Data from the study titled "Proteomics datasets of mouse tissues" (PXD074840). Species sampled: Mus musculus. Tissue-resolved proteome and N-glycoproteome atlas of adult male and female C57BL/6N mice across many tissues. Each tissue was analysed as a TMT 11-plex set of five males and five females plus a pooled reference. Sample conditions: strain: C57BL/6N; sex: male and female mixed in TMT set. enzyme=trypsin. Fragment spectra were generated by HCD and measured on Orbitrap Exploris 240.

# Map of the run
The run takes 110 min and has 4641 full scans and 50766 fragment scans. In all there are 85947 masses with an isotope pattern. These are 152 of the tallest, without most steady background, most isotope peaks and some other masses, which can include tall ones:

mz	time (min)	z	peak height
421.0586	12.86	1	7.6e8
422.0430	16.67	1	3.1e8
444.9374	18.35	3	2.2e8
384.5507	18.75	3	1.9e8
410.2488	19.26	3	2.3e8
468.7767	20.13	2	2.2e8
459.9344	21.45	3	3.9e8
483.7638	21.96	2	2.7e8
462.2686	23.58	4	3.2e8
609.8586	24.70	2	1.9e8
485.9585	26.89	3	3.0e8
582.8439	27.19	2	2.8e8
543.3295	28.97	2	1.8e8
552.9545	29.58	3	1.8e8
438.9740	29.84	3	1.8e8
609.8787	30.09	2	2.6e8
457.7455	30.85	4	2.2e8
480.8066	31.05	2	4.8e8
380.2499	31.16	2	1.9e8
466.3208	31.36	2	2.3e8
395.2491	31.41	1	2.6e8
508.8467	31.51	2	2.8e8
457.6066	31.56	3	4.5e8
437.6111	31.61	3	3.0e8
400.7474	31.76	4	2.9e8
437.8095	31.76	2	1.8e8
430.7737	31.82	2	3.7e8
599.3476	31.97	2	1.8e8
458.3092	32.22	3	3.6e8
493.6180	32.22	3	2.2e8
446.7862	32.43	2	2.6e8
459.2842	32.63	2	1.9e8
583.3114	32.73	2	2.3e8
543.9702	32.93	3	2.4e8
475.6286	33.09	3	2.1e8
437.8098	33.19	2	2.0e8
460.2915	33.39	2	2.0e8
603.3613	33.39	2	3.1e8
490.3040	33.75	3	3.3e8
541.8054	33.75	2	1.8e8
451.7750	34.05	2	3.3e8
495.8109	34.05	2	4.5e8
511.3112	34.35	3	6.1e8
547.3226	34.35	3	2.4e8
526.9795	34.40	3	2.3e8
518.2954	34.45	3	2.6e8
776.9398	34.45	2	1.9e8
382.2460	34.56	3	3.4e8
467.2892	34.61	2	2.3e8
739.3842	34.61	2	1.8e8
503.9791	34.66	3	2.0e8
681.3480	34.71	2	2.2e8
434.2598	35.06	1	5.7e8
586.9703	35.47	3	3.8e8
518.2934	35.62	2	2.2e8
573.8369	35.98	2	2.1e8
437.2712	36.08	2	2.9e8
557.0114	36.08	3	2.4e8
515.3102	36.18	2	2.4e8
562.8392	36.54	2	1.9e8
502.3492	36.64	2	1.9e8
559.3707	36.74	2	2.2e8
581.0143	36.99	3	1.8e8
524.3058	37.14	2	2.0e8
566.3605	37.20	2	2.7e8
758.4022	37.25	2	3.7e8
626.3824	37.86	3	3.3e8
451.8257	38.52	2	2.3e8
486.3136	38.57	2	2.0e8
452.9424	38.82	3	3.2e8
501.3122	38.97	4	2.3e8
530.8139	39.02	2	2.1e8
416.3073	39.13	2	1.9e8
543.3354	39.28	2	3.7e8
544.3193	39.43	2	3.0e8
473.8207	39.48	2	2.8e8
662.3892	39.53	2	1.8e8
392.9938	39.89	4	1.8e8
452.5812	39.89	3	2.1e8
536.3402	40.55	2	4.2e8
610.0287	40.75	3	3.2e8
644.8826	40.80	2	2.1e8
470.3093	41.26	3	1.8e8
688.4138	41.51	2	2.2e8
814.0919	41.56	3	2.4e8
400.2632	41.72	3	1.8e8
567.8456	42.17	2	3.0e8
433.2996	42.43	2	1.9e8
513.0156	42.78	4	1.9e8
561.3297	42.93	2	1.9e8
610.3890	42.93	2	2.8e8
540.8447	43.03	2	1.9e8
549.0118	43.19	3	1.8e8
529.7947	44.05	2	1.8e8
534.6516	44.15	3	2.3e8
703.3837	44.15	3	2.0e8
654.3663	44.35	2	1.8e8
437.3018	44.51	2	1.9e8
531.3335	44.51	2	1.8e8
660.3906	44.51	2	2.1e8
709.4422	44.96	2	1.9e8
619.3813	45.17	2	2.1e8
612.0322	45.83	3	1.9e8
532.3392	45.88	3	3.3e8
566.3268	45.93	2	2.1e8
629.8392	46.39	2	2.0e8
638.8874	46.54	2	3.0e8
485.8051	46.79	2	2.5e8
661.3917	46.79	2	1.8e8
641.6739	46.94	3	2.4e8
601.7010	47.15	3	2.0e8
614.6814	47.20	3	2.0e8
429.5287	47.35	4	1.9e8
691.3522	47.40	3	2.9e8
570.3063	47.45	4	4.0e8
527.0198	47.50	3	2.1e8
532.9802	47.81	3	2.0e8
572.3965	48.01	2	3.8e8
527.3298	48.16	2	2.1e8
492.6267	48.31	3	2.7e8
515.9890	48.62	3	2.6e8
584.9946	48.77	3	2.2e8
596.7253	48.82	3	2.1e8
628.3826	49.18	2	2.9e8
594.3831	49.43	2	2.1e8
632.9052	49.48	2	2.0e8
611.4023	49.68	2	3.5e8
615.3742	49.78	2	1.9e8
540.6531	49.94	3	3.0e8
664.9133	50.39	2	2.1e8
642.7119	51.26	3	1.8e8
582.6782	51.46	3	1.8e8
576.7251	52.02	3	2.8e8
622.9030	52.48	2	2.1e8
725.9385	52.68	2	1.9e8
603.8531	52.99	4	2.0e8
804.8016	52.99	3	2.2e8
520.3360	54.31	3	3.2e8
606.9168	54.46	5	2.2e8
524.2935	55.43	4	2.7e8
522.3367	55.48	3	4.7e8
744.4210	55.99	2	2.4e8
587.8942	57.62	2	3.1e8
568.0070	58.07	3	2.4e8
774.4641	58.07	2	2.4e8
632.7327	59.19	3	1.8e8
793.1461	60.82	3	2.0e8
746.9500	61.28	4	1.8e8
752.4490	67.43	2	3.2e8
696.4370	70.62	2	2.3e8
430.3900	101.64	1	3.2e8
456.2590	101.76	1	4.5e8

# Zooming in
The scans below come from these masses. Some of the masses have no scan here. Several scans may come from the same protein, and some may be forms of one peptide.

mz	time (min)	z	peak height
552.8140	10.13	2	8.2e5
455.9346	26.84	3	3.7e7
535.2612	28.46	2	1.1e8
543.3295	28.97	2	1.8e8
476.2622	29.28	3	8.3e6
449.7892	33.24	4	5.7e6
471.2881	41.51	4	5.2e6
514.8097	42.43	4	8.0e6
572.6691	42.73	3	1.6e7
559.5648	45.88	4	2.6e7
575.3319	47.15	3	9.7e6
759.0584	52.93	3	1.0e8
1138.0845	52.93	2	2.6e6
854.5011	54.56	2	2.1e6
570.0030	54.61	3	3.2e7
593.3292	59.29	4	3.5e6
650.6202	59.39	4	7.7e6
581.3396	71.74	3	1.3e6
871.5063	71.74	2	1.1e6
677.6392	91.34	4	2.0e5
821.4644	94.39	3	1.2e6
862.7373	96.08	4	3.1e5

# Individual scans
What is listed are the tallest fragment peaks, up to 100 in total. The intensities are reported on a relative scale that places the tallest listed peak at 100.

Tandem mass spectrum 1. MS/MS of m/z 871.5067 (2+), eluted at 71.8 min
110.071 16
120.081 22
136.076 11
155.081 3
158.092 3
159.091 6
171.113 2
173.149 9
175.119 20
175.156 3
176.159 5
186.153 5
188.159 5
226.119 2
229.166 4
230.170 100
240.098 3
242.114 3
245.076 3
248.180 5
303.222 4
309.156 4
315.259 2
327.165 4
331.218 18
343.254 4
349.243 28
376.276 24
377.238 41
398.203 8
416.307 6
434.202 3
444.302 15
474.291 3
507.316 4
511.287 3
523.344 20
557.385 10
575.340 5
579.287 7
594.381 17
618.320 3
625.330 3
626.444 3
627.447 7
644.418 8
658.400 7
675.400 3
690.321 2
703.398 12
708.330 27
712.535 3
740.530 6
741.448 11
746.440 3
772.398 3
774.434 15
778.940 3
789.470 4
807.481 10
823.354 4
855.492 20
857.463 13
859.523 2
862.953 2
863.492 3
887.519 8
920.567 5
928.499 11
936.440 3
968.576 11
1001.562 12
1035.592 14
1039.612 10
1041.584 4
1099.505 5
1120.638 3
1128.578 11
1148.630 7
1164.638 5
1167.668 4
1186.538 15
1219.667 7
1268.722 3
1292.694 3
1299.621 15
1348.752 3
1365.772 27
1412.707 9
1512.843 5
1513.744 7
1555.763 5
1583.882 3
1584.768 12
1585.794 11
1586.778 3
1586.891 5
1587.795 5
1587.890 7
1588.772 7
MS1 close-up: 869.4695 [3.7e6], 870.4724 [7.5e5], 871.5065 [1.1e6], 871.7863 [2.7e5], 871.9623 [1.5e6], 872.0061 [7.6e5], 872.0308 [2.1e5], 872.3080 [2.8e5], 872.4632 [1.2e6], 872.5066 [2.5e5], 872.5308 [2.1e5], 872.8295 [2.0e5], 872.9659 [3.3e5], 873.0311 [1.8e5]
Marked peaks: 376.276 -> y1 +K(tmt), 523.344 -> y2 +F, 594.381 -> y3 +A, 741.448 -> y4 +F, 855.492 -> y5 +N, 968.576 -> y6 +L, 1039.612 -> y7 +A, 1167.668 -> y8 +Q, 1268.722 -> y9 +T, 1365.772 -> y10 +P, 377.238 -> b1 +(tmt)-F, 474.291 -> b2 +P, 575.340 -> b3 +T, 703.398 -> b4 +Q, 774.434 -> b5 +A, 887.519 -> b6 +L, 1001.562 -> b7 +N, 1148.630 -> b8 +F, 1219.667 -> b9 +A, 1348.752 -> y10-NH3, 349.243 -> a1, 675.400 -> a4, 746.440 -> a5, 859.523 -> a6, 1120.638 -> a8, 309.156 -> int. PTQ-H2O, 327.165 -> int. PTQ, 398.203 -> int. PTQA, 511.287 -> int. PTQAL, 625.330 -> int. PTQALN, 120.081 -> immonium F, 230.170 -> cleaved tag
First choice: (tmt)-FPTQALNFAFK(tmt)
Confidence: 0.99

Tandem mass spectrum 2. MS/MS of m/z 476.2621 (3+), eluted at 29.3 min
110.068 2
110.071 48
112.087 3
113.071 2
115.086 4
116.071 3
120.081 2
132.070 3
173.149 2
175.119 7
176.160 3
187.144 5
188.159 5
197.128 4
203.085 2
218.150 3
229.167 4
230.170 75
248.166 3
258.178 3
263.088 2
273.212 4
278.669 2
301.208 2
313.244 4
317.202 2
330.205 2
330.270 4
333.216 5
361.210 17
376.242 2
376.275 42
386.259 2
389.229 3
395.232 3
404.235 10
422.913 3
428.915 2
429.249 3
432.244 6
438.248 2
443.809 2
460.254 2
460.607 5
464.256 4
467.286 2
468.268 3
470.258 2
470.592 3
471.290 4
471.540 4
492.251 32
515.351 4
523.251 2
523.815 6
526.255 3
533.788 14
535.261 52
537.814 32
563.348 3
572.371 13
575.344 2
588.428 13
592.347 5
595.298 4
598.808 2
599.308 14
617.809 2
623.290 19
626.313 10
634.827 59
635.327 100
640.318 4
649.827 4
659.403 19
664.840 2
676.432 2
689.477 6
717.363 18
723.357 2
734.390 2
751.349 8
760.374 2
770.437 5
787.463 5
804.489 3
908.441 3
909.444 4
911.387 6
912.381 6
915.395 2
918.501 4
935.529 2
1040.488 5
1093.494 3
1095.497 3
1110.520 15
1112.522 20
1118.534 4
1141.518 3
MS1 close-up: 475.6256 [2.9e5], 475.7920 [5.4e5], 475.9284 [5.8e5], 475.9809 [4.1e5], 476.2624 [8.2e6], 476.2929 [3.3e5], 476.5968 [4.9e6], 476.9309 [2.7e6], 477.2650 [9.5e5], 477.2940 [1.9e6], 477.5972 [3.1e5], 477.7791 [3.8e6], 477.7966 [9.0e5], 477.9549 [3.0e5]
Marked peaks: 376.275 -> y1 +K(tmt), 676.432 -> y4 +SGR, 804.489 -> y5 +Q, 935.529 -> y6 +M, 468.268 -> y6^2, 533.788 -> y7^2 +M, 361.210 -> b1 +(tmt)-M, 492.251 -> b2 +M, 623.290 -> b3 +M, 751.349 -> b4 +Q, 526.255 -> b7^2 +SGR, 515.351 -> y2-NH3, 258.178 -> y2-NH3^2, 572.371 -> y3-NH3, 659.403 -> y4-NH3, 330.205 -> y4-NH3^2, 787.463 -> y5-NH3, 918.501 -> y6-NH3, 333.216 -> a1, 464.256 -> a2, 595.298 -> a3, 723.357 -> a4, 470.258 -> p-H2O^3, 112.087 -> immonium R-NH3, 230.170 -> cleaved tag, 470.592 -> p-H2O^3+i
First choice: (tmt)-MMMQSGRK(tmt)
Confidence: 0.99

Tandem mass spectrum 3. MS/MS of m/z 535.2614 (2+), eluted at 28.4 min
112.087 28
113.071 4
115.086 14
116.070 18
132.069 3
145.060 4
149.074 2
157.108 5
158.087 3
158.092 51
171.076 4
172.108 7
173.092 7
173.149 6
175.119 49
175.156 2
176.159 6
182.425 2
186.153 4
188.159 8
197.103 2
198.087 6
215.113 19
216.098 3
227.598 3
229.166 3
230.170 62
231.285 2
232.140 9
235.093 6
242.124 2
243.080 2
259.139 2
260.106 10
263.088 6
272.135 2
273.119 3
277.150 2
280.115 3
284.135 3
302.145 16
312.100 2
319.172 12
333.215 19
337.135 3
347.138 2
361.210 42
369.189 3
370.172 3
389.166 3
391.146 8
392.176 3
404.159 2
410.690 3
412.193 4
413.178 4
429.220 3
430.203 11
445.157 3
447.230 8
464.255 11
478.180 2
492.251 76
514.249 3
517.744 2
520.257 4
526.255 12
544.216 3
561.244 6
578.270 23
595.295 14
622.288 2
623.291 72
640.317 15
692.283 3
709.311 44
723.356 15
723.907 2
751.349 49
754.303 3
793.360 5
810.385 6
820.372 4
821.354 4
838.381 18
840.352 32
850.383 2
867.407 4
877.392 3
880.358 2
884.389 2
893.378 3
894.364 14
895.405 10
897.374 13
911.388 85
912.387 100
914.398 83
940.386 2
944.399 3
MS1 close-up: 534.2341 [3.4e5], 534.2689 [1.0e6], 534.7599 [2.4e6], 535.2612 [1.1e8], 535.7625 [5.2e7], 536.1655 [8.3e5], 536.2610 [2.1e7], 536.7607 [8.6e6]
Compared with scan 2, the neutral mass is about 357.26 Da lighter. The peaks in common include that scan's b1, b2, b3 and b4. Moved by the same mass: that scan's y4 to 319.172 (y3 here), y5 to 447.230 (y4 here), y6 to 578.270 (y5 here).
Marked peaks: 175.119 -> y1 +R, 232.140 -> y2 +G, 319.172 -> y3 +S, 447.230 -> y4 +Q, 578.270 -> y5 +M, 709.311 -> y6 +M, 361.210 -> b1 +(tmt)-M, 492.251 -> b2 +M, 623.291 -> b3 +M, 751.349 -> b4 +Q, 838.381 -> b5 +S, 895.405 -> b6 +G, 157.108 -> y1-H2O, 158.092 -> y1-NH3, 215.113 -> y2-NH3, 302.145 -> y3-NH3, 429.220 -> y4-H2O, 430.203 -> y4-NH3, 561.244 -> y5-NH3, 692.283 -> y6-NH3, 820.372 -> b5-H2O, 821.354 -> b5-NH3, 877.392 -> b6-H2O, 333.215 -> a1, 464.255 -> a2, 595.295 -> a3, 723.356 -> a4, 810.385 -> a5, 867.407 -> a6, 526.255 -> p-H2O^2, 145.060 -> int. SG, 198.087 -> int. QS-H2O, 216.098 -> int. QS, 235.093 -> int. MM-CO, 260.106 -> int. MQ, 263.088 -> int. MM, 273.119 -> int. QSG, 347.138 -> int. MQS, 391.146 -> int. MMQ, 404.159 -> int. MQSG, 478.180 -> int. MMQS, 112.087 -> immonium R-NH3, 230.170 -> cleaved tag
First choice: (tmt)-MMMQSGR
Confidence: 0.99

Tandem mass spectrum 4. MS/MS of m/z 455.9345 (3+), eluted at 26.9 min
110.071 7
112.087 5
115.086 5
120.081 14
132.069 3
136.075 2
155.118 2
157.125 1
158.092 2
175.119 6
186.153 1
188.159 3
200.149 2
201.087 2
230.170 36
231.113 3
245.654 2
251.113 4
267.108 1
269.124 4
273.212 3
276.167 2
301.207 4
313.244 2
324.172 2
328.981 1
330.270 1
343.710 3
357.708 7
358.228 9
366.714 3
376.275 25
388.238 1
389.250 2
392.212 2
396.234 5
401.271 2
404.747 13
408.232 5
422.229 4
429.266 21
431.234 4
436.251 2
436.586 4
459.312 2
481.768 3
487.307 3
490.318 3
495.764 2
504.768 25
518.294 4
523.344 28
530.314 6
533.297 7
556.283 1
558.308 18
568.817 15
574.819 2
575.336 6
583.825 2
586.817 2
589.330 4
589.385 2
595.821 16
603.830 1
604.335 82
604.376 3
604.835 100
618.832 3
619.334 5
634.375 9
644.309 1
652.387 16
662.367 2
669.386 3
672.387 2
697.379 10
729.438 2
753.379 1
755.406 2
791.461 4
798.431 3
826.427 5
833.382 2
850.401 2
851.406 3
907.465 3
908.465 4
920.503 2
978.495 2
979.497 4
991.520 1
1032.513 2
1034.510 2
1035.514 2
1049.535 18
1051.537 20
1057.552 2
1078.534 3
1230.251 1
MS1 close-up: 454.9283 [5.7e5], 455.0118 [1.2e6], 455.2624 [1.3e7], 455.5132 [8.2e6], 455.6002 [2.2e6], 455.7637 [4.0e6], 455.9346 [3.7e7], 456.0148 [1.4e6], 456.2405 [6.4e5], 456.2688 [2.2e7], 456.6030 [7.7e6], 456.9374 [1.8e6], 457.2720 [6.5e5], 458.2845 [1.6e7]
Marked peaks: 376.275 -> y1 +K(tmt), 523.344 -> y2 +F, 652.387 -> y3 +E, 404.747 -> y4^2 +R, 533.297 -> y7^2 +GAE, 301.207 -> b1 +(tmt)-A, 358.228 -> b2 +G, 429.266 -> b3 +A, 558.308 -> b4 +E, 357.708 -> b5^2 +R, 422.229 -> b6^2 +E, 495.764 -> b7^2 +F, 634.375 -> y3-H2O, 791.461 -> y4-NH3, 396.234 -> y4-NH3^2, 920.503 -> y5-NH3, 697.379 -> b5-NH3, 826.427 -> b6-NH3, 273.212 -> a1, 401.271 -> a3, 530.314 -> a4, 112.087 -> immonium R-NH3, 120.081 -> immonium F, 230.170 -> cleaved tag
First choice: (tmt)-AGAEREFK(tmt)
Confidence: 0.99

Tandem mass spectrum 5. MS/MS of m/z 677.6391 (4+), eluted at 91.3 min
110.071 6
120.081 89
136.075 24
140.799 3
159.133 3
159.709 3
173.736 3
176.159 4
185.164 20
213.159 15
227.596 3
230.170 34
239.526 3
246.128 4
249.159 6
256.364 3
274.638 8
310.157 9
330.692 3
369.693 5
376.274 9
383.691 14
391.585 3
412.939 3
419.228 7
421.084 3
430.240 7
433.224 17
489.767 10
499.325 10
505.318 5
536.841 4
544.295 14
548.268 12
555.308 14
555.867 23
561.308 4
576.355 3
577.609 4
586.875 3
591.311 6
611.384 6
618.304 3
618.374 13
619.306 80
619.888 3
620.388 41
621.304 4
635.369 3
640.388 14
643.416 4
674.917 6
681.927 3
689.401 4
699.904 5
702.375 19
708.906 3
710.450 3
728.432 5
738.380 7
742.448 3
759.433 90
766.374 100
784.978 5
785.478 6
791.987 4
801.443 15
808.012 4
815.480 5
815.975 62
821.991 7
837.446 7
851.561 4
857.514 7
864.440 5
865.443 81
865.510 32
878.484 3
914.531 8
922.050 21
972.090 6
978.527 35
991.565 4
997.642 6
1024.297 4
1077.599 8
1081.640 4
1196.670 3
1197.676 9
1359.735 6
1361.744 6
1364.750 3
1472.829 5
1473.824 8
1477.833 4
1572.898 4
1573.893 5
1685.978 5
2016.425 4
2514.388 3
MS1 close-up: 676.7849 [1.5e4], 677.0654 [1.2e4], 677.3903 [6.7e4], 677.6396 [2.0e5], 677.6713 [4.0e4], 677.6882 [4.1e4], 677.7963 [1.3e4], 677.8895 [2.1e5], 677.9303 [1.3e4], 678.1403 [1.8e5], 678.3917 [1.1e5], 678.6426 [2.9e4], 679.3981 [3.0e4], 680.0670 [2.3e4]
Marked peaks: 640.388 -> y3 +K(tmt)YT, 997.642 -> y4 +K(tmt), 499.325 -> y4^2, 555.867 -> y5^2 +I, 620.388 -> y6^2 +E, 759.433 -> y8^2 +YD, 815.975 -> y9^2 +L, 865.510 -> y10^2 +V, 922.050 -> y11^2 +L, 548.268 -> b4, 619.306 -> b5 +A, 766.374 -> b6 +F, 865.443 -> b7 +V, 978.527 -> b8 +L, 1077.599 -> b9 +V, 611.384 -> y6-H2O^2, 555.308 -> b5-CH4SO, 702.375 -> b6-CH4SO, 801.443 -> b7-CH4SO, 914.531 -> b8-CH4SO, 591.311 -> a5, 738.380 -> a6, 837.446 -> a7, 185.164 -> int. VL-CO, 213.159 -> int. VL, 120.081 -> immonium F, 136.075 -> immonium Y, 230.170 -> cleaved tag
First choice: (tmt)-GM(ox)GGAFVLVLYDEIK(tmt)K(tmt)YT
Confidence: 0.99

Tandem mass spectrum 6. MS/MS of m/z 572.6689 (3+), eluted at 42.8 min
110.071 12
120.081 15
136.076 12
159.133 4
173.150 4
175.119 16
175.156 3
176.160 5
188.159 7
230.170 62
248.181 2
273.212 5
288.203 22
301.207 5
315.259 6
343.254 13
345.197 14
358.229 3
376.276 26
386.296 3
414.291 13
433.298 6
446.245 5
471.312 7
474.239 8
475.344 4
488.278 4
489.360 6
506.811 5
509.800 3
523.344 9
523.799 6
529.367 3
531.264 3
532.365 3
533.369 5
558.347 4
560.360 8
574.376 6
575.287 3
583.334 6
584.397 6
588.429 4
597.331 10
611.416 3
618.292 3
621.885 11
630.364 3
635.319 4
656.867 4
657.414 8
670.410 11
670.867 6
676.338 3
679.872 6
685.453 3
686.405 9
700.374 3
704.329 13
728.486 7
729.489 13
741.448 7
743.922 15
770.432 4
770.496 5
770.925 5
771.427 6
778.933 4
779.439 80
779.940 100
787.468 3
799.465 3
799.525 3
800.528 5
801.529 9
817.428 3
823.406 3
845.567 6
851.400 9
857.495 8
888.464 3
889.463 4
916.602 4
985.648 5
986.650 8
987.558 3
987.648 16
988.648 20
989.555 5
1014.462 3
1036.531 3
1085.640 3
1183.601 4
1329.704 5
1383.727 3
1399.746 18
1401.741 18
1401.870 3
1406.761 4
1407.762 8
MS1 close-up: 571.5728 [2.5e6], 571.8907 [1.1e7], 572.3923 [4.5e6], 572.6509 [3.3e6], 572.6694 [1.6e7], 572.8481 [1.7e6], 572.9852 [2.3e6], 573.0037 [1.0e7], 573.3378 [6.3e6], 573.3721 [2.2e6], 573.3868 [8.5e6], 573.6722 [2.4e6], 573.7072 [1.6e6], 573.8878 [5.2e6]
Marked peaks: 376.276 -> y1 +K(tmt), 523.344 -> y2 +F, 670.410 -> y3 +F, 741.448 -> y4 +A, 621.885 -> y7^2 +GSK(tmt), 686.405 -> y8^2 +E, 345.197 -> b1 +(tmt)-D, 474.239 -> b2 +E, 531.264 -> b3 +G, 618.292 -> b4 +S, 488.278 -> b5^2 +K(tmt), 523.799 -> b6^2 +A, 597.331 -> b7^2 +F, 670.867 -> b8^2 +F, 446.245 -> a2, 120.081 -> immonium F, 230.170 -> cleaved tag
First choice: (tmt)-DEGSK(tmt)AFFK(tmt)
Confidence: 0.99

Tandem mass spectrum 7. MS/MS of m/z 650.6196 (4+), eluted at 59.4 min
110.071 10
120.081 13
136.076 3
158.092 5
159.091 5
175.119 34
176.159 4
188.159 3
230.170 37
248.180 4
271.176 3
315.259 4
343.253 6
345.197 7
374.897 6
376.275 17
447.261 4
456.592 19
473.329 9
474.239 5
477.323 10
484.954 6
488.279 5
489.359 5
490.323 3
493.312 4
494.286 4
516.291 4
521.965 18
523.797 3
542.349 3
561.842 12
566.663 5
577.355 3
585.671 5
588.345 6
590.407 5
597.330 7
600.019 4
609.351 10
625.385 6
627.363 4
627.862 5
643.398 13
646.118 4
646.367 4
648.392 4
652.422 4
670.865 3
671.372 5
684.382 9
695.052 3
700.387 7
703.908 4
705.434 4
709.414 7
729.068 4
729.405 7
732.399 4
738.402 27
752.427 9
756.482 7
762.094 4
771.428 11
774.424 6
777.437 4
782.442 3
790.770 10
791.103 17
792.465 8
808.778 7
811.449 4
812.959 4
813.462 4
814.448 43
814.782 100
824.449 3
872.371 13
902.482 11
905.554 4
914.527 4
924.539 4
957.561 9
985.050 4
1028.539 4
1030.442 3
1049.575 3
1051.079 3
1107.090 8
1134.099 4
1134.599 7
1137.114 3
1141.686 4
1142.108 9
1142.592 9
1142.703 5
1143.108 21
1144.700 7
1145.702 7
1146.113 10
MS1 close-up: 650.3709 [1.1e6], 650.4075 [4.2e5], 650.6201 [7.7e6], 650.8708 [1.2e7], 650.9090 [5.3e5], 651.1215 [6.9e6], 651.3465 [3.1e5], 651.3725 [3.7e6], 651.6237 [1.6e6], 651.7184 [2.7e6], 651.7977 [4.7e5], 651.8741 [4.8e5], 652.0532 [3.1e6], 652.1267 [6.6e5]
Compared with scan 6, the neutral mass is about 883.46 Da heavier. Shared peaks include that scan's b1, b2, b5^2, b6^2, b7^2 and b8^2.
Marked peaks: 175.119 -> y1 +R, 588.345 -> y5, 774.424 -> y6 +W, 902.482 -> y8 +GA, 703.908 -> y10^2 +FK(tmt), 777.437 -> y11^2 +F, 812.959 -> y12^2 +A, 709.414 -> y15^3 +GSK(tmt), 752.427 -> y16^3 +E, 345.197 -> b1 +(tmt)-D, 474.239 -> b2 +E, 488.279 -> b5^2 +GSK(tmt), 523.797 -> b6^2 +A, 597.330 -> b7^2 +F, 670.865 -> b8^2 +F, 566.663 -> b9^3 +K(tmt), 585.671 -> b10^3 +G, 609.351 -> b11^3 +A, 671.372 -> b12^3 +W, 700.387 -> b13^3 +S, 1107.090 -> b14^2 +N, 738.402 -> b14^3, 771.428 -> b15^3 +V, 158.092 -> y1-NH3, 271.176 -> y2-NH3, 646.118 -> p-H2O^4, 646.367 -> p-NH3^4, 120.081 -> immonium F, 159.091 -> immonium W, 230.170 -> cleaved tag, 813.462 -> y12^2+i
First choice: (tmt)-DEGSK(tmt)AFFK(tmt)GAWSNVLR
Confidence: 0.99

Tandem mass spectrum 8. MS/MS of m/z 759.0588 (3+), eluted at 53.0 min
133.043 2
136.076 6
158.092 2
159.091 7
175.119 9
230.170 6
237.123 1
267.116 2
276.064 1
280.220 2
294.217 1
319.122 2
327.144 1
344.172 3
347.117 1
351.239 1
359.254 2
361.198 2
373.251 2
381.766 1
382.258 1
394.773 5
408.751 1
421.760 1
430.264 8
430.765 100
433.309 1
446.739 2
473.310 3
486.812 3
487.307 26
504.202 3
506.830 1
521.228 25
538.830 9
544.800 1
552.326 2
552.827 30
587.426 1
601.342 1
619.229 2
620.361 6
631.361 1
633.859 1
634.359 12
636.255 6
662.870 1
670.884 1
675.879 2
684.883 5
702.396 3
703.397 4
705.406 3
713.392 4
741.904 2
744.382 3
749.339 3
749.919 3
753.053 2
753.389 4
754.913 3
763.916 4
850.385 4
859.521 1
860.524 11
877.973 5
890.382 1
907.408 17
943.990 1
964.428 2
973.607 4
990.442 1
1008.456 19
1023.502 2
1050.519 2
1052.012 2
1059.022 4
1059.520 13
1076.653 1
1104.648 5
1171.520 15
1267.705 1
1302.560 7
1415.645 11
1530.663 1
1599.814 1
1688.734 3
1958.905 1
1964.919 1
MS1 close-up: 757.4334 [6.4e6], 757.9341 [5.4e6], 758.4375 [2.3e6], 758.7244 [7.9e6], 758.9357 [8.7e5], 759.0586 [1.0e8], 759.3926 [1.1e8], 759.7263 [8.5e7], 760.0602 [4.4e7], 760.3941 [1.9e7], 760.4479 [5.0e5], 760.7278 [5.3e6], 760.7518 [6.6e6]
Marked peaks: 175.119 -> y1 +R, 361.198 -> y2 +W, 521.228 -> y3 +C(cam), 636.255 -> y4 +D, 749.339 -> y5 +L, 850.385 -> y6 +T, 907.408 -> y7 +G, 1008.456 -> y8 +T, 1171.520 -> y9 +Y, 1302.560 -> y10 +M, 1415.645 -> y11 +I, 1530.663 -> y12 +D, 1688.734 -> y14 +GT, 587.426 -> b1 +(tmt)-K(tmt), 294.217 -> b1^2, 373.251 -> b3^2 +GT, 860.524 -> b4 +D, 430.765 -> b4^2, 973.607 -> b5 +I, 487.307 -> b5^2, 1104.648 -> b6 +M, 552.827 -> b6^2, 1267.705 -> b7 +Y, 634.359 -> b7^2, 684.883 -> b8^2 +T, 713.392 -> b9^2 +G, 763.916 -> b10^2 +T, 877.973 -> b12^2 +LD, 158.092 -> y1-NH3, 344.172 -> y2-NH3, 504.202 -> y3-NH3, 619.229 -> y4-NH3, 890.382 -> y7-NH3, 990.442 -> y8-H2O, 421.760 -> b4-H2O^2, 675.879 -> b8-H2O^2, 754.913 -> b10-H2O^2, 1076.653 -> a6, 753.053 -> p-H2O^3, 753.389 -> p-NH3^3, 276.064 -> int. DC(cam), 319.122 -> int. C(cam)W-CO, 347.117 -> int. C(cam)W, 133.043 -> immonium C(cam), 136.076 -> immonium Y, 159.091 -> immonium W, 230.170 -> cleaved tag
First choice: (tmt)-K(tmt)GTDIMYTGTLDC(cam)WR
Confidence: 0.99

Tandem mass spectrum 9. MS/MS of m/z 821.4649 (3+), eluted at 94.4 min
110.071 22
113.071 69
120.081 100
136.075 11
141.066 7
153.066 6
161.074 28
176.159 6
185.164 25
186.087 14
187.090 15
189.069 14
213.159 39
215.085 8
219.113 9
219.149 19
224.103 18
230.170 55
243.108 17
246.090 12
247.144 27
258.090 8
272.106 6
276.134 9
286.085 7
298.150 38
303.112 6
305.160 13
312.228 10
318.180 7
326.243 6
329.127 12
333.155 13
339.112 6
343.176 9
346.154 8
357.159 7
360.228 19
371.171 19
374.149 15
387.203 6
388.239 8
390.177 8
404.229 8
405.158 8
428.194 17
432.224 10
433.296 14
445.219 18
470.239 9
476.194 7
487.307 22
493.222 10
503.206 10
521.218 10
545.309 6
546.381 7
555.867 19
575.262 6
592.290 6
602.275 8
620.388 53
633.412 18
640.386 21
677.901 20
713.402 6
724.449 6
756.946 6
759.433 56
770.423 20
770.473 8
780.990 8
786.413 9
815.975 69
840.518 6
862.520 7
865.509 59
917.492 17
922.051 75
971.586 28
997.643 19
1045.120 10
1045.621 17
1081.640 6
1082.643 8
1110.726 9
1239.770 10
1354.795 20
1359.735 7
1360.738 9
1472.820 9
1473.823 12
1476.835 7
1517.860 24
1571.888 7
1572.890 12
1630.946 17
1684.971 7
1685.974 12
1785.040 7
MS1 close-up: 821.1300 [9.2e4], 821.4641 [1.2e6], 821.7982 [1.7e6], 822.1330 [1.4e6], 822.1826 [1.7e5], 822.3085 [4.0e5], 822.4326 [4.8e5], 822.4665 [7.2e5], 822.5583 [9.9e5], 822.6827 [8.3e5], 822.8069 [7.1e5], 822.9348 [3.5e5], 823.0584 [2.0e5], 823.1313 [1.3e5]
Compared with scan 5, this peptide measures about 245.15 Da lighter. Shared peaks include scan 5's y3, y4, y5^2, y6^2, y8^2, y9^2, y10^2 and y11^2. Shifted by that mass: scan 5's b4 to 303.112, b5 to 374.149, b6 to 521.218.
Marked peaks: 640.386 -> y3 +K(tmt)YT, 997.643 -> y4 +K(tmt), 1110.726 -> y5 +I, 555.867 -> y5^2, 1239.770 -> y6 +E, 620.388 -> y6^2, 1354.795 -> y7 +D, 677.901 -> y7^2, 1517.860 -> y8 +Y, 759.433 -> y8^2, 1630.946 -> y9 +L, 815.975 -> y9^2, 865.509 -> y10^2 +V, 922.051 -> y11^2 +L, 971.586 -> y12^2 +V, 1045.120 -> y13^2 +F, 189.069 -> b2 +GM, 246.090 -> b3 +G, 303.112 -> b4 +G, 374.149 -> b5 +A, 521.218 -> b6 +F, 503.206 -> b6-H2O, 602.275 -> b7-H2O, 161.074 -> a2, 346.154 -> a5, 493.222 -> a6, 185.164 -> int. VL-CO, 186.087 -> int. GGA, 213.159 -> int. VL, 219.113 -> int. AF, 219.149 -> int. FV-CO, 247.144 -> int. FV, 276.134 -> int. GAF, 312.228 -> int. VLV, 318.180 -> int. AFV, 326.243 -> int. LVL, 333.155 -> int. GGAF, 360.228 -> int. FVL, 120.081 -> immonium F, 136.075 -> immonium Y, 230.170 -> cleaved tag, 1045.621 -> y13^2+i
First choice: GMGGAFVLVLYDEIK(tmt)K(tmt)YT
Confidence: 0.99

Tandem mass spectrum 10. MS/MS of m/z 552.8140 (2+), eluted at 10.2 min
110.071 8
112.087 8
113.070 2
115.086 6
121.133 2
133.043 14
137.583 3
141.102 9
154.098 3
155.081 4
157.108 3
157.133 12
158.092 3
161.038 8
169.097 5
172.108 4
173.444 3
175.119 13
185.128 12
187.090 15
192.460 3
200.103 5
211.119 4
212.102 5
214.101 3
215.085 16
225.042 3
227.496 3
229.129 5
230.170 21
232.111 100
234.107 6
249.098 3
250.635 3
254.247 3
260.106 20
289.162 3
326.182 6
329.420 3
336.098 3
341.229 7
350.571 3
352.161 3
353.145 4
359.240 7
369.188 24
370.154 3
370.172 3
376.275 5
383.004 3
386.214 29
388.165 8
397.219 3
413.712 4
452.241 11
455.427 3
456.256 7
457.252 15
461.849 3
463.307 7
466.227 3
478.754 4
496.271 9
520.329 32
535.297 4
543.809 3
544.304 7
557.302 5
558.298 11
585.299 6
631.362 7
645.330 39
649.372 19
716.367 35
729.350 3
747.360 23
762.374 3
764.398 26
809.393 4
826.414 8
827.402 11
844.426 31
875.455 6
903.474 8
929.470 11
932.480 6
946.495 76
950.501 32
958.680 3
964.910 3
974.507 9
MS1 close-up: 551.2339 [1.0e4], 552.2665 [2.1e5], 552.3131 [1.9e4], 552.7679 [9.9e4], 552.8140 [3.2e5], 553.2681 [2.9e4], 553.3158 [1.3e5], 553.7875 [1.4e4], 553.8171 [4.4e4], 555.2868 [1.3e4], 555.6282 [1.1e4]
Marked peaks: 376.275 -> y1 +K(tmt), 463.307 -> y2 +S, 520.329 -> y3 +G, 649.372 -> y4 +E, 764.398 -> y5 +D, 496.271 -> y7^2 +AR, 185.128 -> b2 +IA, 341.229 -> b3 +R, 456.256 -> b4 +D, 585.299 -> b5 +E, 729.350 -> b7 +GS, 631.362 -> y4-H2O, 903.474 -> y6-NH3, 452.241 -> y6-NH3^2, 974.507 -> y7-NH3, 157.133 -> a2, 557.302 -> a5, 543.809 -> p-H2O^2, 544.304 -> p-NH3^2, 112.087 -> immonium R-NH3, 230.170 -> cleaved tag
First choice: IARDEGSK(tmt)
Confidence: 0.99

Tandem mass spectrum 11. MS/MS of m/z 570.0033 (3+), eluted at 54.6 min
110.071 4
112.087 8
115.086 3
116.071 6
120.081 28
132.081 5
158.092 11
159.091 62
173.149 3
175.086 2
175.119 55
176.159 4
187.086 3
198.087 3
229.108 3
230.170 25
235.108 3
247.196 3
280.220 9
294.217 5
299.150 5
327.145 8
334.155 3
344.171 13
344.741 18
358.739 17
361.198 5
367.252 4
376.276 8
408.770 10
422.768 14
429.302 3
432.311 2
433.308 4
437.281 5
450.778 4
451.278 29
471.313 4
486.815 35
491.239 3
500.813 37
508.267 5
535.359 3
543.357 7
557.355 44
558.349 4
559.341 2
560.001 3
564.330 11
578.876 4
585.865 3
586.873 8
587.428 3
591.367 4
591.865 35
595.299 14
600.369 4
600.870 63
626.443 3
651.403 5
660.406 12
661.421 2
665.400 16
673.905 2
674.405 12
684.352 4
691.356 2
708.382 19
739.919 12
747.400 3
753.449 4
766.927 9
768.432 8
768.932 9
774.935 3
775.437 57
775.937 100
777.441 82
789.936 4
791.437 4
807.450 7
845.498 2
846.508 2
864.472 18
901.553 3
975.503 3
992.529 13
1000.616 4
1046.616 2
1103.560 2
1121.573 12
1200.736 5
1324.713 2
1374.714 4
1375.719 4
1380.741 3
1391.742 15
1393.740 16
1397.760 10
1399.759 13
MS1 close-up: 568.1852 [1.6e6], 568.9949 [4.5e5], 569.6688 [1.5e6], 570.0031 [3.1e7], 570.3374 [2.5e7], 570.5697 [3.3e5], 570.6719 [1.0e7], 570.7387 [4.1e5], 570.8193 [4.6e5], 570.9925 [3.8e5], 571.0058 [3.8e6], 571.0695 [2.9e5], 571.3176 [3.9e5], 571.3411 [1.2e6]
Marked peaks: 175.119 -> y1 +R, 361.198 -> y2 +W, 508.267 -> y3 +F, 595.299 -> y4 +S, 708.382 -> y5 +L, 807.450 -> y6 +V, 864.472 -> y7 +G, 992.529 -> y8 +Q, 1121.573 -> y9 +E, 587.428 -> b1 +(tmt)-K(tmt), 294.217 -> b1^2, 358.739 -> b2^2 +E, 422.768 -> b3^2 +Q, 901.553 -> b4 +G, 451.278 -> b4^2, 1000.616 -> b5 +V, 500.813 -> b5^2, 557.355 -> b6^2 +L, 1200.736 -> b7 +S, 600.870 -> b7^2, 674.405 -> b8^2 +F, 158.092 -> y1-NH3, 344.171 -> y2-NH3, 491.239 -> y3-NH3, 691.356 -> y5-NH3, 975.503 -> y8-NH3, 1103.560 -> y9-H2O, 591.865 -> b7-H2O^2, 665.400 -> b8-H2O^2, 564.330 -> p-NH3^3, 235.108 -> int. SF, 334.155 -> int. FW, 112.087 -> immonium R-NH3, 120.081 -> immonium F, 159.091 -> immonium W, 230.170 -> cleaved tag
First choice: (tmt)-K(tmt)EQGVLSFWR
Confidence: 0.99

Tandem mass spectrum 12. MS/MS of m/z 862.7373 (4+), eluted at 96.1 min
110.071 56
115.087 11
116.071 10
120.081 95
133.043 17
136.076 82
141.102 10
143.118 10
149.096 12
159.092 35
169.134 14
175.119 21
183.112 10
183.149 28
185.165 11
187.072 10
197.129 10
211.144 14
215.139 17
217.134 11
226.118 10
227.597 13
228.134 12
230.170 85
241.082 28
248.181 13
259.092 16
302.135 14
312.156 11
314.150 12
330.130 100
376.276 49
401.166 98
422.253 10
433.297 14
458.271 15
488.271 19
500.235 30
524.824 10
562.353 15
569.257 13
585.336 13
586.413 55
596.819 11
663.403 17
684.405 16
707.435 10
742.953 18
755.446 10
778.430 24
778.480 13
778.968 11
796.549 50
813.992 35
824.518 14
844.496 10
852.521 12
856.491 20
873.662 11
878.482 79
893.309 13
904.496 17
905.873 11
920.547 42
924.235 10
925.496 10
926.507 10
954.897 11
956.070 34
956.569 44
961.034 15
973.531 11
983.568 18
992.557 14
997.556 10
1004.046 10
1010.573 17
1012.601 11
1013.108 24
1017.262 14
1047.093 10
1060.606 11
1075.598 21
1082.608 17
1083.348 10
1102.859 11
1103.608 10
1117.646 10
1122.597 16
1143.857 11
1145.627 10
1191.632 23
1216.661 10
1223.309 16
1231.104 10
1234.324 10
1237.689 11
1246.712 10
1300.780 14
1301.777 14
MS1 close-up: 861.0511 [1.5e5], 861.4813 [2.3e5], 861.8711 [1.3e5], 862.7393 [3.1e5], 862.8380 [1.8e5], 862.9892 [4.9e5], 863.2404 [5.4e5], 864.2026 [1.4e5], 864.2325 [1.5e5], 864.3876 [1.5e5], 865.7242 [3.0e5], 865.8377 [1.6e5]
Marked peaks: 175.119 -> y1 +R, 585.336 -> y5, 684.405 -> y6 +V, 755.446 -> y7 +A, 856.491 -> y8 +T, 1300.780 -> y10 +SK(tmt), 707.435 -> y11^2 +I, 742.953 -> y12^2 +A, 778.480 -> y13^2 +A, 813.992 -> y14^2 +A, 920.547 -> y17^2 +GGV, 956.070 -> y18^2 +A, 1012.601 -> y19^2 +L, 983.568 -> y25^3, 259.092 -> b2 +(ac)-TD, 330.130 -> b3 +A, 401.166 -> b4 +A, 500.235 -> b5 +V, 241.082 -> b2-H2O, 569.257 -> b6-H2O, 116.071 -> a1, 302.135 -> a3, 228.134 -> int. GVA, 663.403 -> int. SFAK(tmt), 120.081 -> immonium F, 230.170 -> cleaved tag, 956.569 -> y18^2+i, 1013.108 -> y19^2+i, 1301.777 -> y10+i
First choice: (ac)-TDAAVSFAK(tmt)DFLAGGVAAAISK(tmt)TAVAPIER
Confidence: 0.99

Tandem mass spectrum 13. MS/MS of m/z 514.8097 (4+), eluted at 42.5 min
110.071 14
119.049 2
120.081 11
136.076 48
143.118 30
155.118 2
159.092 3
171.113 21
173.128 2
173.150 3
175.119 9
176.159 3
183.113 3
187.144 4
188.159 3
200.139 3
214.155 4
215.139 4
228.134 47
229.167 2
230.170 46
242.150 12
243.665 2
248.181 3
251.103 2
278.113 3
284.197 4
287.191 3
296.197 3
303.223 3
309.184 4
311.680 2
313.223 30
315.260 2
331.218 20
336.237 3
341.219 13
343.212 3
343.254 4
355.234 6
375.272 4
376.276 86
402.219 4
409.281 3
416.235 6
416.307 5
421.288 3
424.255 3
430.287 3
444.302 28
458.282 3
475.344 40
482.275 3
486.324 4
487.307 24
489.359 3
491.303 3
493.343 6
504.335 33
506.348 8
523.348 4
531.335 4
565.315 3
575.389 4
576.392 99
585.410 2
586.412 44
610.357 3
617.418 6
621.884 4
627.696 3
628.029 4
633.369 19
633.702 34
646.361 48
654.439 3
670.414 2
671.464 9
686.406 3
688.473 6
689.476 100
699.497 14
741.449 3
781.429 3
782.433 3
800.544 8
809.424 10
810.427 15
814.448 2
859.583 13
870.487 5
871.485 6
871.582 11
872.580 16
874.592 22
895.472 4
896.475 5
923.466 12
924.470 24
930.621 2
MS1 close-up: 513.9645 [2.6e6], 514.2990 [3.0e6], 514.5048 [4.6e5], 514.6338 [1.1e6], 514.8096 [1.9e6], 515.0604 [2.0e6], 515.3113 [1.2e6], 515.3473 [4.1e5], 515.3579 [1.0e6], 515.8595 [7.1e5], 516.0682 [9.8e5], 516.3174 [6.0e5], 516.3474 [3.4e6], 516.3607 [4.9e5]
Against scan 6, this peptide measures about 340.22 Da heavier. Recurring here: that scan's y1, y2, y3, y4, y7^2 and y8^2. Moved by the same mass: scan 6's b3 to 871.485 (b6 here).
Marked peaks: 376.276 -> y1 +K(tmt), 523.348 -> y2 +F, 670.414 -> y3 +F, 741.449 -> y4 +A, 621.884 -> y7^2 +GSK(tmt), 686.406 -> y8^2 +E, 343.254 -> b1 +(tmt)-I, 343.212 -> b4^2 +ARD, 871.485 -> b6 +EG, 315.260 -> a1, 120.081 -> immonium F, 230.170 -> cleaved tag
First choice: (tmt)-IARDEGSK(tmt)AFFK(tmt)
Confidence: 0.90

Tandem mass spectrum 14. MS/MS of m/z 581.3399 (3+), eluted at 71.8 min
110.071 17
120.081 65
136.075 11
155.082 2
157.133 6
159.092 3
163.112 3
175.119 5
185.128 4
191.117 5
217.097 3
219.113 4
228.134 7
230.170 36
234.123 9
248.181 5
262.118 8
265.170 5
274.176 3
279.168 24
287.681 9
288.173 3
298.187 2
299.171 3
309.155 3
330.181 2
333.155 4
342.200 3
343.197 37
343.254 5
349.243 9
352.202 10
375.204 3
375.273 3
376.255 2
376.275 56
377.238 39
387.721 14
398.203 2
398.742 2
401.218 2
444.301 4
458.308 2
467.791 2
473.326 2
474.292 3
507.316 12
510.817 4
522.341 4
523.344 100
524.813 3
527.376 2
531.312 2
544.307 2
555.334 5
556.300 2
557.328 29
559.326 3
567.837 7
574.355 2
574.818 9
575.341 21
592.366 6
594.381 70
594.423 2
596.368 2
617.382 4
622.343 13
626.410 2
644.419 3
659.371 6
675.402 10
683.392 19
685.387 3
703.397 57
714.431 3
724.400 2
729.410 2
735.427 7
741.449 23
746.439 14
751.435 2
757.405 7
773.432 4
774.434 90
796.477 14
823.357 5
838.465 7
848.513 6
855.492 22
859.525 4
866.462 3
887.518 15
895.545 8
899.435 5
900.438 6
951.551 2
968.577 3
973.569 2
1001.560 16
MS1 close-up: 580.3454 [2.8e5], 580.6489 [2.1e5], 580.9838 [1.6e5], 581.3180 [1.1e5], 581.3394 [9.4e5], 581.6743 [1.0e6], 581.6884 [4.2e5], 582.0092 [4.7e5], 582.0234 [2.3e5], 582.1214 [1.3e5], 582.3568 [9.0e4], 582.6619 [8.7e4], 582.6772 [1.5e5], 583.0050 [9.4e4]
Same neutral mass as scan 1, in a different charge state and at about the same time. The peaks in common include that scan's b6, b7, y1, y2, y3, y4, y5 and y6.
Marked peaks: 376.275 -> y1 +K(tmt), 523.344 -> y2 +F, 594.381 -> y3 +A, 741.449 -> y4 +F, 855.492 -> y5 +N, 968.577 -> y6 +L, 683.392 -> y10^2, 377.238 -> b1 +(tmt)-F, 474.292 -> b2 +P, 575.341 -> b3 +T, 703.397 -> b4 +Q, 774.434 -> b5 +A, 887.518 -> b6 +L, 1001.560 -> b7 +N, 838.465 -> y5-NH3, 951.551 -> y6-NH3, 557.328 -> b3-H2O, 685.387 -> b4-H2O, 757.405 -> b5-NH3, 349.243 -> a1, 675.402 -> a4, 746.439 -> a5, 859.525 -> a6, 973.569 -> a7, 157.133 -> int. AL-CO, 185.128 -> int. AL, 191.117 -> int. FA-CO, 219.113 -> int. FA, 228.134 -> int. LN, 234.123 -> int. NF-CO, 262.118 -> int. NF, 299.171 -> int. ALN, 333.155 -> int. NFA, 375.204 -> int. LNF, 398.203 -> int. PTQA, 120.081 -> immonium F, 230.170 -> cleaved tag
First choice: (tmt)-FPTQALNFAFK(tmt)
Confidence: 0.99

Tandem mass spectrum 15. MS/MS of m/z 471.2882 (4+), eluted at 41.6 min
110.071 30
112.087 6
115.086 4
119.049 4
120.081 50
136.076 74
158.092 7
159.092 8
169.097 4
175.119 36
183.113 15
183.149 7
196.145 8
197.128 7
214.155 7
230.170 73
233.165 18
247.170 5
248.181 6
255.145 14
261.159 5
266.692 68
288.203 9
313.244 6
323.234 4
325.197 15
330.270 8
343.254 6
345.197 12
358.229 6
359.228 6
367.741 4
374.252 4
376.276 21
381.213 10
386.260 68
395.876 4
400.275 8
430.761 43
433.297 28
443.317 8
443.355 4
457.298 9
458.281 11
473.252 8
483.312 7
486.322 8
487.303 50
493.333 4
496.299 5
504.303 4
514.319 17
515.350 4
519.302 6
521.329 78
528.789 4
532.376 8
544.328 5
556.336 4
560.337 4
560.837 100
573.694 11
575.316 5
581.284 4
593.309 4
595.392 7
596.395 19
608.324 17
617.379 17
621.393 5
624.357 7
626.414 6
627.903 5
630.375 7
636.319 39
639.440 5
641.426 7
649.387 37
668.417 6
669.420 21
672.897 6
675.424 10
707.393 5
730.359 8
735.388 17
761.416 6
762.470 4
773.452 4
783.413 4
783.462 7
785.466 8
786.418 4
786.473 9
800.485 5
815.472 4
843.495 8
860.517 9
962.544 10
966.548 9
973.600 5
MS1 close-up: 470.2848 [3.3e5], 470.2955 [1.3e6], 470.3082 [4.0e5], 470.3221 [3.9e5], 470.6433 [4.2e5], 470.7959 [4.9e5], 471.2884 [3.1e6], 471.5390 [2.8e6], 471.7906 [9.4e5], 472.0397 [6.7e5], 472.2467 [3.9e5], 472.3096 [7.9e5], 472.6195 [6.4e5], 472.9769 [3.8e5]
Marked peaks: 175.119 -> y1 +R, 532.376 -> y2 +K(tmt), 266.692 -> y2^2, 860.517 -> y6, 430.761 -> y6^2, 973.600 -> y7 +L, 487.303 -> y7^2, 560.837 -> y8^2 +F, 617.379 -> y9^2 +I, 573.694 -> y11^3 +K(tmt)Q, 521.329 -> b2 +YK(tmt), 649.387 -> b3 +Q, 325.197 -> b3^2, 762.470 -> b4 +I, 158.092 -> y1-NH3, 515.350 -> y2-NH3, 630.375 -> y3-NH3, 786.473 -> y5-NH3, 843.495 -> y6-NH3, 672.897 -> y10-NH3^2, 504.303 -> b2-NH3, 493.333 -> a2, 621.393 -> a3, 233.165 -> int. IF-CO, 261.159 -> int. IF, 486.322 -> int. K(tmt)Q, 112.087 -> immonium R-NH3, 120.081 -> immonium F, 136.076 -> immonium Y, 230.170 -> cleaved tag
First choice: YK(tmt)QIFLGGVDK(tmt)R
Confidence: 0.99

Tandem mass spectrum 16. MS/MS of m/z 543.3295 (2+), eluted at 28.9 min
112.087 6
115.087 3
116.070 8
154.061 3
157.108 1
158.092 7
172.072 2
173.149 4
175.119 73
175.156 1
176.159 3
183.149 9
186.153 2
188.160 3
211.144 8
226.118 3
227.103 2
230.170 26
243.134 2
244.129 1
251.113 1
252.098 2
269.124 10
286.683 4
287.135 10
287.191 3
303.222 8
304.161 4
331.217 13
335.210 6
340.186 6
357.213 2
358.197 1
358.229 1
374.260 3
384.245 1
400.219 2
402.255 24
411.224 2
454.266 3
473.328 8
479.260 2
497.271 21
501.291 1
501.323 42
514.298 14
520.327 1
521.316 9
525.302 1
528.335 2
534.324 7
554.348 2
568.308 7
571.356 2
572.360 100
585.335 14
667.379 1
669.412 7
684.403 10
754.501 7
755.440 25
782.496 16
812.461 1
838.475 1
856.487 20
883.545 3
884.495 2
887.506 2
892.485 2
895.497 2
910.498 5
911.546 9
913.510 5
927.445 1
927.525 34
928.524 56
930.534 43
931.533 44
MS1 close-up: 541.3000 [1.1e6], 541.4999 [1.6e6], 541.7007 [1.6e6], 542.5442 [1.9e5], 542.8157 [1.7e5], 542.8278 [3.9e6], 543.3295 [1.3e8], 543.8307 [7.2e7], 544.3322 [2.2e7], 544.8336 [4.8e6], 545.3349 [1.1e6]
Against scan 12, this peptide measures about 2362.28 Da lighter. Shared peaks include that scan's y1, y5, y6 and y7.
Marked peaks: 175.119 -> y1 +R, 304.161 -> y2 +E, 514.298 -> y4 +PI, 585.335 -> y5 +A, 684.403 -> y6 +V, 755.440 -> y7 +A, 331.217 -> b1 +(tmt)-T, 402.255 -> b2 +A, 501.323 -> b3 +V, 572.360 -> b4 +A, 669.412 -> b5 +P, 782.496 -> b6 +I, 911.546 -> b7 +E, 157.108 -> y1-H2O, 158.092 -> y1-NH3, 287.135 -> y2-NH3, 400.219 -> y3-NH3, 497.271 -> y4-NH3, 568.308 -> y5-NH3, 667.379 -> y6-NH3, 384.245 -> b2-H2O, 554.348 -> b4-H2O, 303.222 -> a1, 374.260 -> a2, 473.328 -> a3, 754.501 -> a6, 883.545 -> a7, 534.324 -> p-H2O^2, 183.149 -> int. PI-CO, 211.144 -> int. PI, 243.134 -> int. IE, 340.186 -> int. PIE, 411.224 -> int. APIE, 112.087 -> immonium R-NH3, 230.170 -> cleaved tag
First choice: (tmt)-TAVAPIER
Confidence: 0.99

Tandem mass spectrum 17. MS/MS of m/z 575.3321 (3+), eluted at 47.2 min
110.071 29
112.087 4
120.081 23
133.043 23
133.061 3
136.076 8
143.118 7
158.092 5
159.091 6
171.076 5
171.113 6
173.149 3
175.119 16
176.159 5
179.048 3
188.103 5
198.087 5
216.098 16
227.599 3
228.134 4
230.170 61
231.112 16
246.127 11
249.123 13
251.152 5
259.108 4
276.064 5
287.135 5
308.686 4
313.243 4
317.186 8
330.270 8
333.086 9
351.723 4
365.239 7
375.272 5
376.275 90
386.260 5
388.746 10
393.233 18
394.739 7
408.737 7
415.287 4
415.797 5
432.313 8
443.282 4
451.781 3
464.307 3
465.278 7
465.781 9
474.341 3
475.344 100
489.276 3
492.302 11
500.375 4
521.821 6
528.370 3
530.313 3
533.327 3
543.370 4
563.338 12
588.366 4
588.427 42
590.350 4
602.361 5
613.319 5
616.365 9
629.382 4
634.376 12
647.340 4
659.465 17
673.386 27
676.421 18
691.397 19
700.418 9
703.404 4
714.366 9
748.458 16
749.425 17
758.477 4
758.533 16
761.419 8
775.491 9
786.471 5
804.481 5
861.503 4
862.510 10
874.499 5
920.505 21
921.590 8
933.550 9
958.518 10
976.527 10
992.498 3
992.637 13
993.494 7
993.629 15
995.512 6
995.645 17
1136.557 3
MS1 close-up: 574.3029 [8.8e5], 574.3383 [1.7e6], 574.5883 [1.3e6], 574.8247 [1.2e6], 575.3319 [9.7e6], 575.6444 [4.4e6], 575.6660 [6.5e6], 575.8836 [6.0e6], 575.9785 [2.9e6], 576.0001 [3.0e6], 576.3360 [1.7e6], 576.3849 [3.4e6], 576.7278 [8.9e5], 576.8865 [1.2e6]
Marked peaks: 376.275 -> y1 +K(tmt), 475.344 -> y2 +V, 588.427 -> y3 +L, 748.458 -> y4 +C(cam), 920.505 -> y6 +GD, 634.376 -> b3 +EFK(tmt), 691.397 -> b4 +G, 804.481 -> b5 +L, 861.503 -> b6 +G, 976.527 -> b7 +D, 1136.557 -> b8 +C(cam), 259.108 -> b2-H2O, 616.365 -> b3-H2O, 308.686 -> b3-H2O^2, 673.386 -> b4-H2O, 786.471 -> b5-H2O, 958.518 -> b7-H2O, 249.123 -> a2, 228.134 -> int. GLG, 333.086 -> int. GDC(cam), 528.370 -> int. K(tmt)GL, 120.081 -> immonium F, 133.043 -> immonium C(cam), 230.170 -> cleaved tag
First choice: EFK(tmt)GLGDC(cam)LVK(tmt)
Confidence: 0.99

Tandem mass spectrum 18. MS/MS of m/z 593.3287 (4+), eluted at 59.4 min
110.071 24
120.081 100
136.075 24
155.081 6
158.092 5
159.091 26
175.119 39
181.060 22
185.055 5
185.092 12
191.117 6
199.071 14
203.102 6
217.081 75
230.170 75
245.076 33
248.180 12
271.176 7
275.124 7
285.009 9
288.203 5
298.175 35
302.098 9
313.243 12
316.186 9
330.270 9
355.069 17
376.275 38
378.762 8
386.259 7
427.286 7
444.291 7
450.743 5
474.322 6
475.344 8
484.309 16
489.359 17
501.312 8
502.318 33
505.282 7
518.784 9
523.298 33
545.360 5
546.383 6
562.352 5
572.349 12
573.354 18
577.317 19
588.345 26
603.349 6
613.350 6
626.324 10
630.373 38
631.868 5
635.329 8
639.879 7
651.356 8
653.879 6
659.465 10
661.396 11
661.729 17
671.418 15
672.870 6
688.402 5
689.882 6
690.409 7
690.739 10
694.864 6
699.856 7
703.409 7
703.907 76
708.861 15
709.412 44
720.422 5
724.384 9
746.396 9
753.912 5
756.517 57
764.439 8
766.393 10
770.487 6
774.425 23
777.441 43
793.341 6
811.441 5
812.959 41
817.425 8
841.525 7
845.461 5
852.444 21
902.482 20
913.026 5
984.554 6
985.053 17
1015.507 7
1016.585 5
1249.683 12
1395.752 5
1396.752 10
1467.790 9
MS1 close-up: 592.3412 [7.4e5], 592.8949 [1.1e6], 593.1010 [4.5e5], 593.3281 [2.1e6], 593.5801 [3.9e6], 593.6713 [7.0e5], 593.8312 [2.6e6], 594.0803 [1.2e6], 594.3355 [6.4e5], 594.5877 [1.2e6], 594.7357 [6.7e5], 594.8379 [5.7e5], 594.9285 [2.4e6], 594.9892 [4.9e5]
Against scan 7, the neutral mass is about 229.16 Da lighter. The peaks in common include that scan's y1, y5, y6, y8, y10^2, y11^2, y12^2 and y15^3. Shifted by that mass: scan 7's b2 to 245.076.
Marked peaks: 175.119 -> y1 +R, 288.203 -> y2 +L, 501.312 -> y4 +NV, 588.345 -> y5 +S, 774.425 -> y6 +W, 845.461 -> y7 +A, 902.482 -> y8 +G, 630.373 -> y9^2 +K(tmt), 703.907 -> y10^2 +F, 777.441 -> y11^2 +F, 812.959 -> y12^2 +A, 661.396 -> y13^3 +K(tmt), 690.409 -> y14^3 +S, 709.412 -> y15^3 +G, 245.076 -> b2 +DE, 302.098 -> b3 +G, 817.425 -> b6 +SK(tmt)A, 158.092 -> y1-NH3, 271.176 -> y2-NH3, 217.081 -> a2, 484.309 -> int. GSK(tmt)-H2O, 502.318 -> int. GSK(tmt), 562.352 -> int. FK(tmt)G, 573.354 -> int. GSK(tmt)A, 120.081 -> immonium F, 159.091 -> immonium W, 230.170 -> cleaved tag, 661.729 -> y13^3+i, 690.739 -> y14^3+i
First choice: DEGSK(tmt)AFFK(tmt)GAWSNVLR
Confidence: 0.99

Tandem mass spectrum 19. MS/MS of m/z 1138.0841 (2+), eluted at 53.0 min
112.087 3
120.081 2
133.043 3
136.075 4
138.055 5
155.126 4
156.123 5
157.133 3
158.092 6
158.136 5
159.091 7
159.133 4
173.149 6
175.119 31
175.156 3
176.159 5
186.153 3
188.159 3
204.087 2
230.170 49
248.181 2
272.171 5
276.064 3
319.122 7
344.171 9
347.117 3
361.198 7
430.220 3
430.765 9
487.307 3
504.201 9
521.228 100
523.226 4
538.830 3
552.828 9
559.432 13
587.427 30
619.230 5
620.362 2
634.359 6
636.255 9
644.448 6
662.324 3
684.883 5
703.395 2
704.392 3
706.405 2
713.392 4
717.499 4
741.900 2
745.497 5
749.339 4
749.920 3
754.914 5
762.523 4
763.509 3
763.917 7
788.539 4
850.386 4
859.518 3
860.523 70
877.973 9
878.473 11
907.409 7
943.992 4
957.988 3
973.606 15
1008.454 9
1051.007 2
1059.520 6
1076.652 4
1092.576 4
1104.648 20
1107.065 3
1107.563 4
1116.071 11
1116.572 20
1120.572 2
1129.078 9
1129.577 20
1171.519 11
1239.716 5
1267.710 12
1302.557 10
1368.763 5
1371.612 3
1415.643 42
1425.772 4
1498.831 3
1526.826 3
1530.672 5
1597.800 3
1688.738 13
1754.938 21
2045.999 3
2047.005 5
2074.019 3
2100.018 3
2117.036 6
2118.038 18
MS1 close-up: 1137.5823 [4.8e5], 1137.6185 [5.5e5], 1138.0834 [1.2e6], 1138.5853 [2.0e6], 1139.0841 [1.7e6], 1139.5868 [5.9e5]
The same neutral mass as scan 8, in a different charge state and at about the same time. Recurring here: that scan's y6, y7, y8, y9, y10, y11, y12 and y14.
Marked peaks: 175.119 -> y1 +R, 361.198 -> y2 +W, 521.228 -> y3 +C(cam), 636.255 -> y4 +D, 749.339 -> y5 +L, 850.386 -> y6 +T, 907.409 -> y7 +G, 1008.454 -> y8 +T, 1171.519 -> y9 +Y, 1302.557 -> y10 +M, 1415.643 -> y11 +I, 1530.672 -> y12 +D, 1688.738 -> y14 +GT, 587.427 -> b1 +(tmt)-K(tmt), 644.448 -> b2 +G, 745.497 -> b3 +T, 860.523 -> b4 +D, 973.606 -> b5 +I, 1104.648 -> b6 +M, 1267.710 -> b7 +Y, 634.359 -> b7^2, 1368.763 -> b8 +T, 684.883 -> b8^2, 1425.772 -> b9 +G, 713.392 -> b9^2, 1526.826 -> b10 +T, 763.917 -> b10^2, 1754.938 -> b12 +LD, 877.973 -> b12^2, 957.988 -> b13^2 +C(cam), 158.092 -> y1-NH3, 344.171 -> y2-NH3, 504.201 -> y3-NH3, 619.230 -> y4-NH3, 704.392 -> b9-H2O^2, 754.914 -> b10-H2O^2, 559.432 -> a1, 717.499 -> a3, 1076.652 -> a6, 1239.716 -> a7, 1498.831 -> a10, 1129.078 -> p-H2O^2, 1129.577 -> p-NH3^2, 276.064 -> int. DC(cam), 319.122 -> int. C(cam)W-CO, 347.117 -> int. C(cam)W, 112.087 -> immonium R-NH3, 133.043 -> immonium C(cam), 136.075 -> immonium Y, 159.091 -> immonium W, 230.170 -> cleaved tag, 878.473 -> b12^2+i
First choice: (tmt)-K(tmt)GTDIMYTGTLDC(cam)WR
Confidence: 0.99

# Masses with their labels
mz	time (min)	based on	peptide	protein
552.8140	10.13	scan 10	IARDEGSK(tmt)	Slc25a5
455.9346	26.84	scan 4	(tmt)-AGAEREFK(tmt)	Slc25a5
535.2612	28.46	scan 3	(tmt)-MMMQSGR	Slc25a5 (or a close relative)
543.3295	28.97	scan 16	(tmt)-TAVAPIER	Slc25a5 (or a close relative)
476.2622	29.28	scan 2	(tmt)-MMMQSGRK(tmt)	Slc25a5 (or a close relative)
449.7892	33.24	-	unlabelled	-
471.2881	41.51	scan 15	YK(tmt)QIFLGGVDK(tmt)R	Slc25a5
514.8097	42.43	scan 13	(tmt)-IARDEGSK(tmt)AFFK(tmt)	Slc25a5
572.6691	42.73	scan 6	(tmt)-DEGSK(tmt)AFFK(tmt)	Slc25a5
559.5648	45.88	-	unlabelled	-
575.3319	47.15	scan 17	EFK(tmt)GLGDC(cam)LVK(tmt)	Slc25a5
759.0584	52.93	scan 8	(tmt)-K(tmt)GTDIMYTGTLDC(cam)WR	Slc25a5
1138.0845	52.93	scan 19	(tmt)-K(tmt)GTDIMYTGTLDC(cam)WR	Slc25a5
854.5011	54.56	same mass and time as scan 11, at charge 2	(tmt)-K(tmt)EQGVLSFWR	Slc25a5
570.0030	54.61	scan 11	(tmt)-K(tmt)EQGVLSFWR	Slc25a5
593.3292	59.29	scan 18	DEGSK(tmt)AFFK(tmt)GAWSNVLR	Slc25a5
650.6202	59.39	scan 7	(tmt)-DEGSK(tmt)AFFK(tmt)GAWSNVLR	Slc25a5
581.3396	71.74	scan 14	(tmt)-FPTQALNFAFK(tmt)	Slc25a5 (or a close relative)
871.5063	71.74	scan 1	(tmt)-FPTQALNFAFK(tmt)	Slc25a5 (or a close relative)
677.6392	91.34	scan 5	(tmt)-GM(ox)GGAFVLVLYDEIK(tmt)K(tmt)YT	Slc25a5
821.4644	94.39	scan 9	GMGGAFVLVLYDEIK(tmt)K(tmt)YT	Slc25a5
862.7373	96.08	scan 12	(ac)-TDAAVSFAK(tmt)DFLAGGVAAAISK(tmt)TAVAPIER	Slc25a5

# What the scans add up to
- Scans 1, 2, 3, 4, 5, 6, 7, 8, 9, 10, 11, 12, 13, 14, 15, 16, 17, 18 and 19: 15 peptides of ADP/ATP translocase 2 (Slc25a5, P51881). These scans cover residues 2-31, 63-72, 82-92, 95-106, 148-163, 238-259 and 261-298 of its 298 residues. 4 of the peptides could also come from a close relative.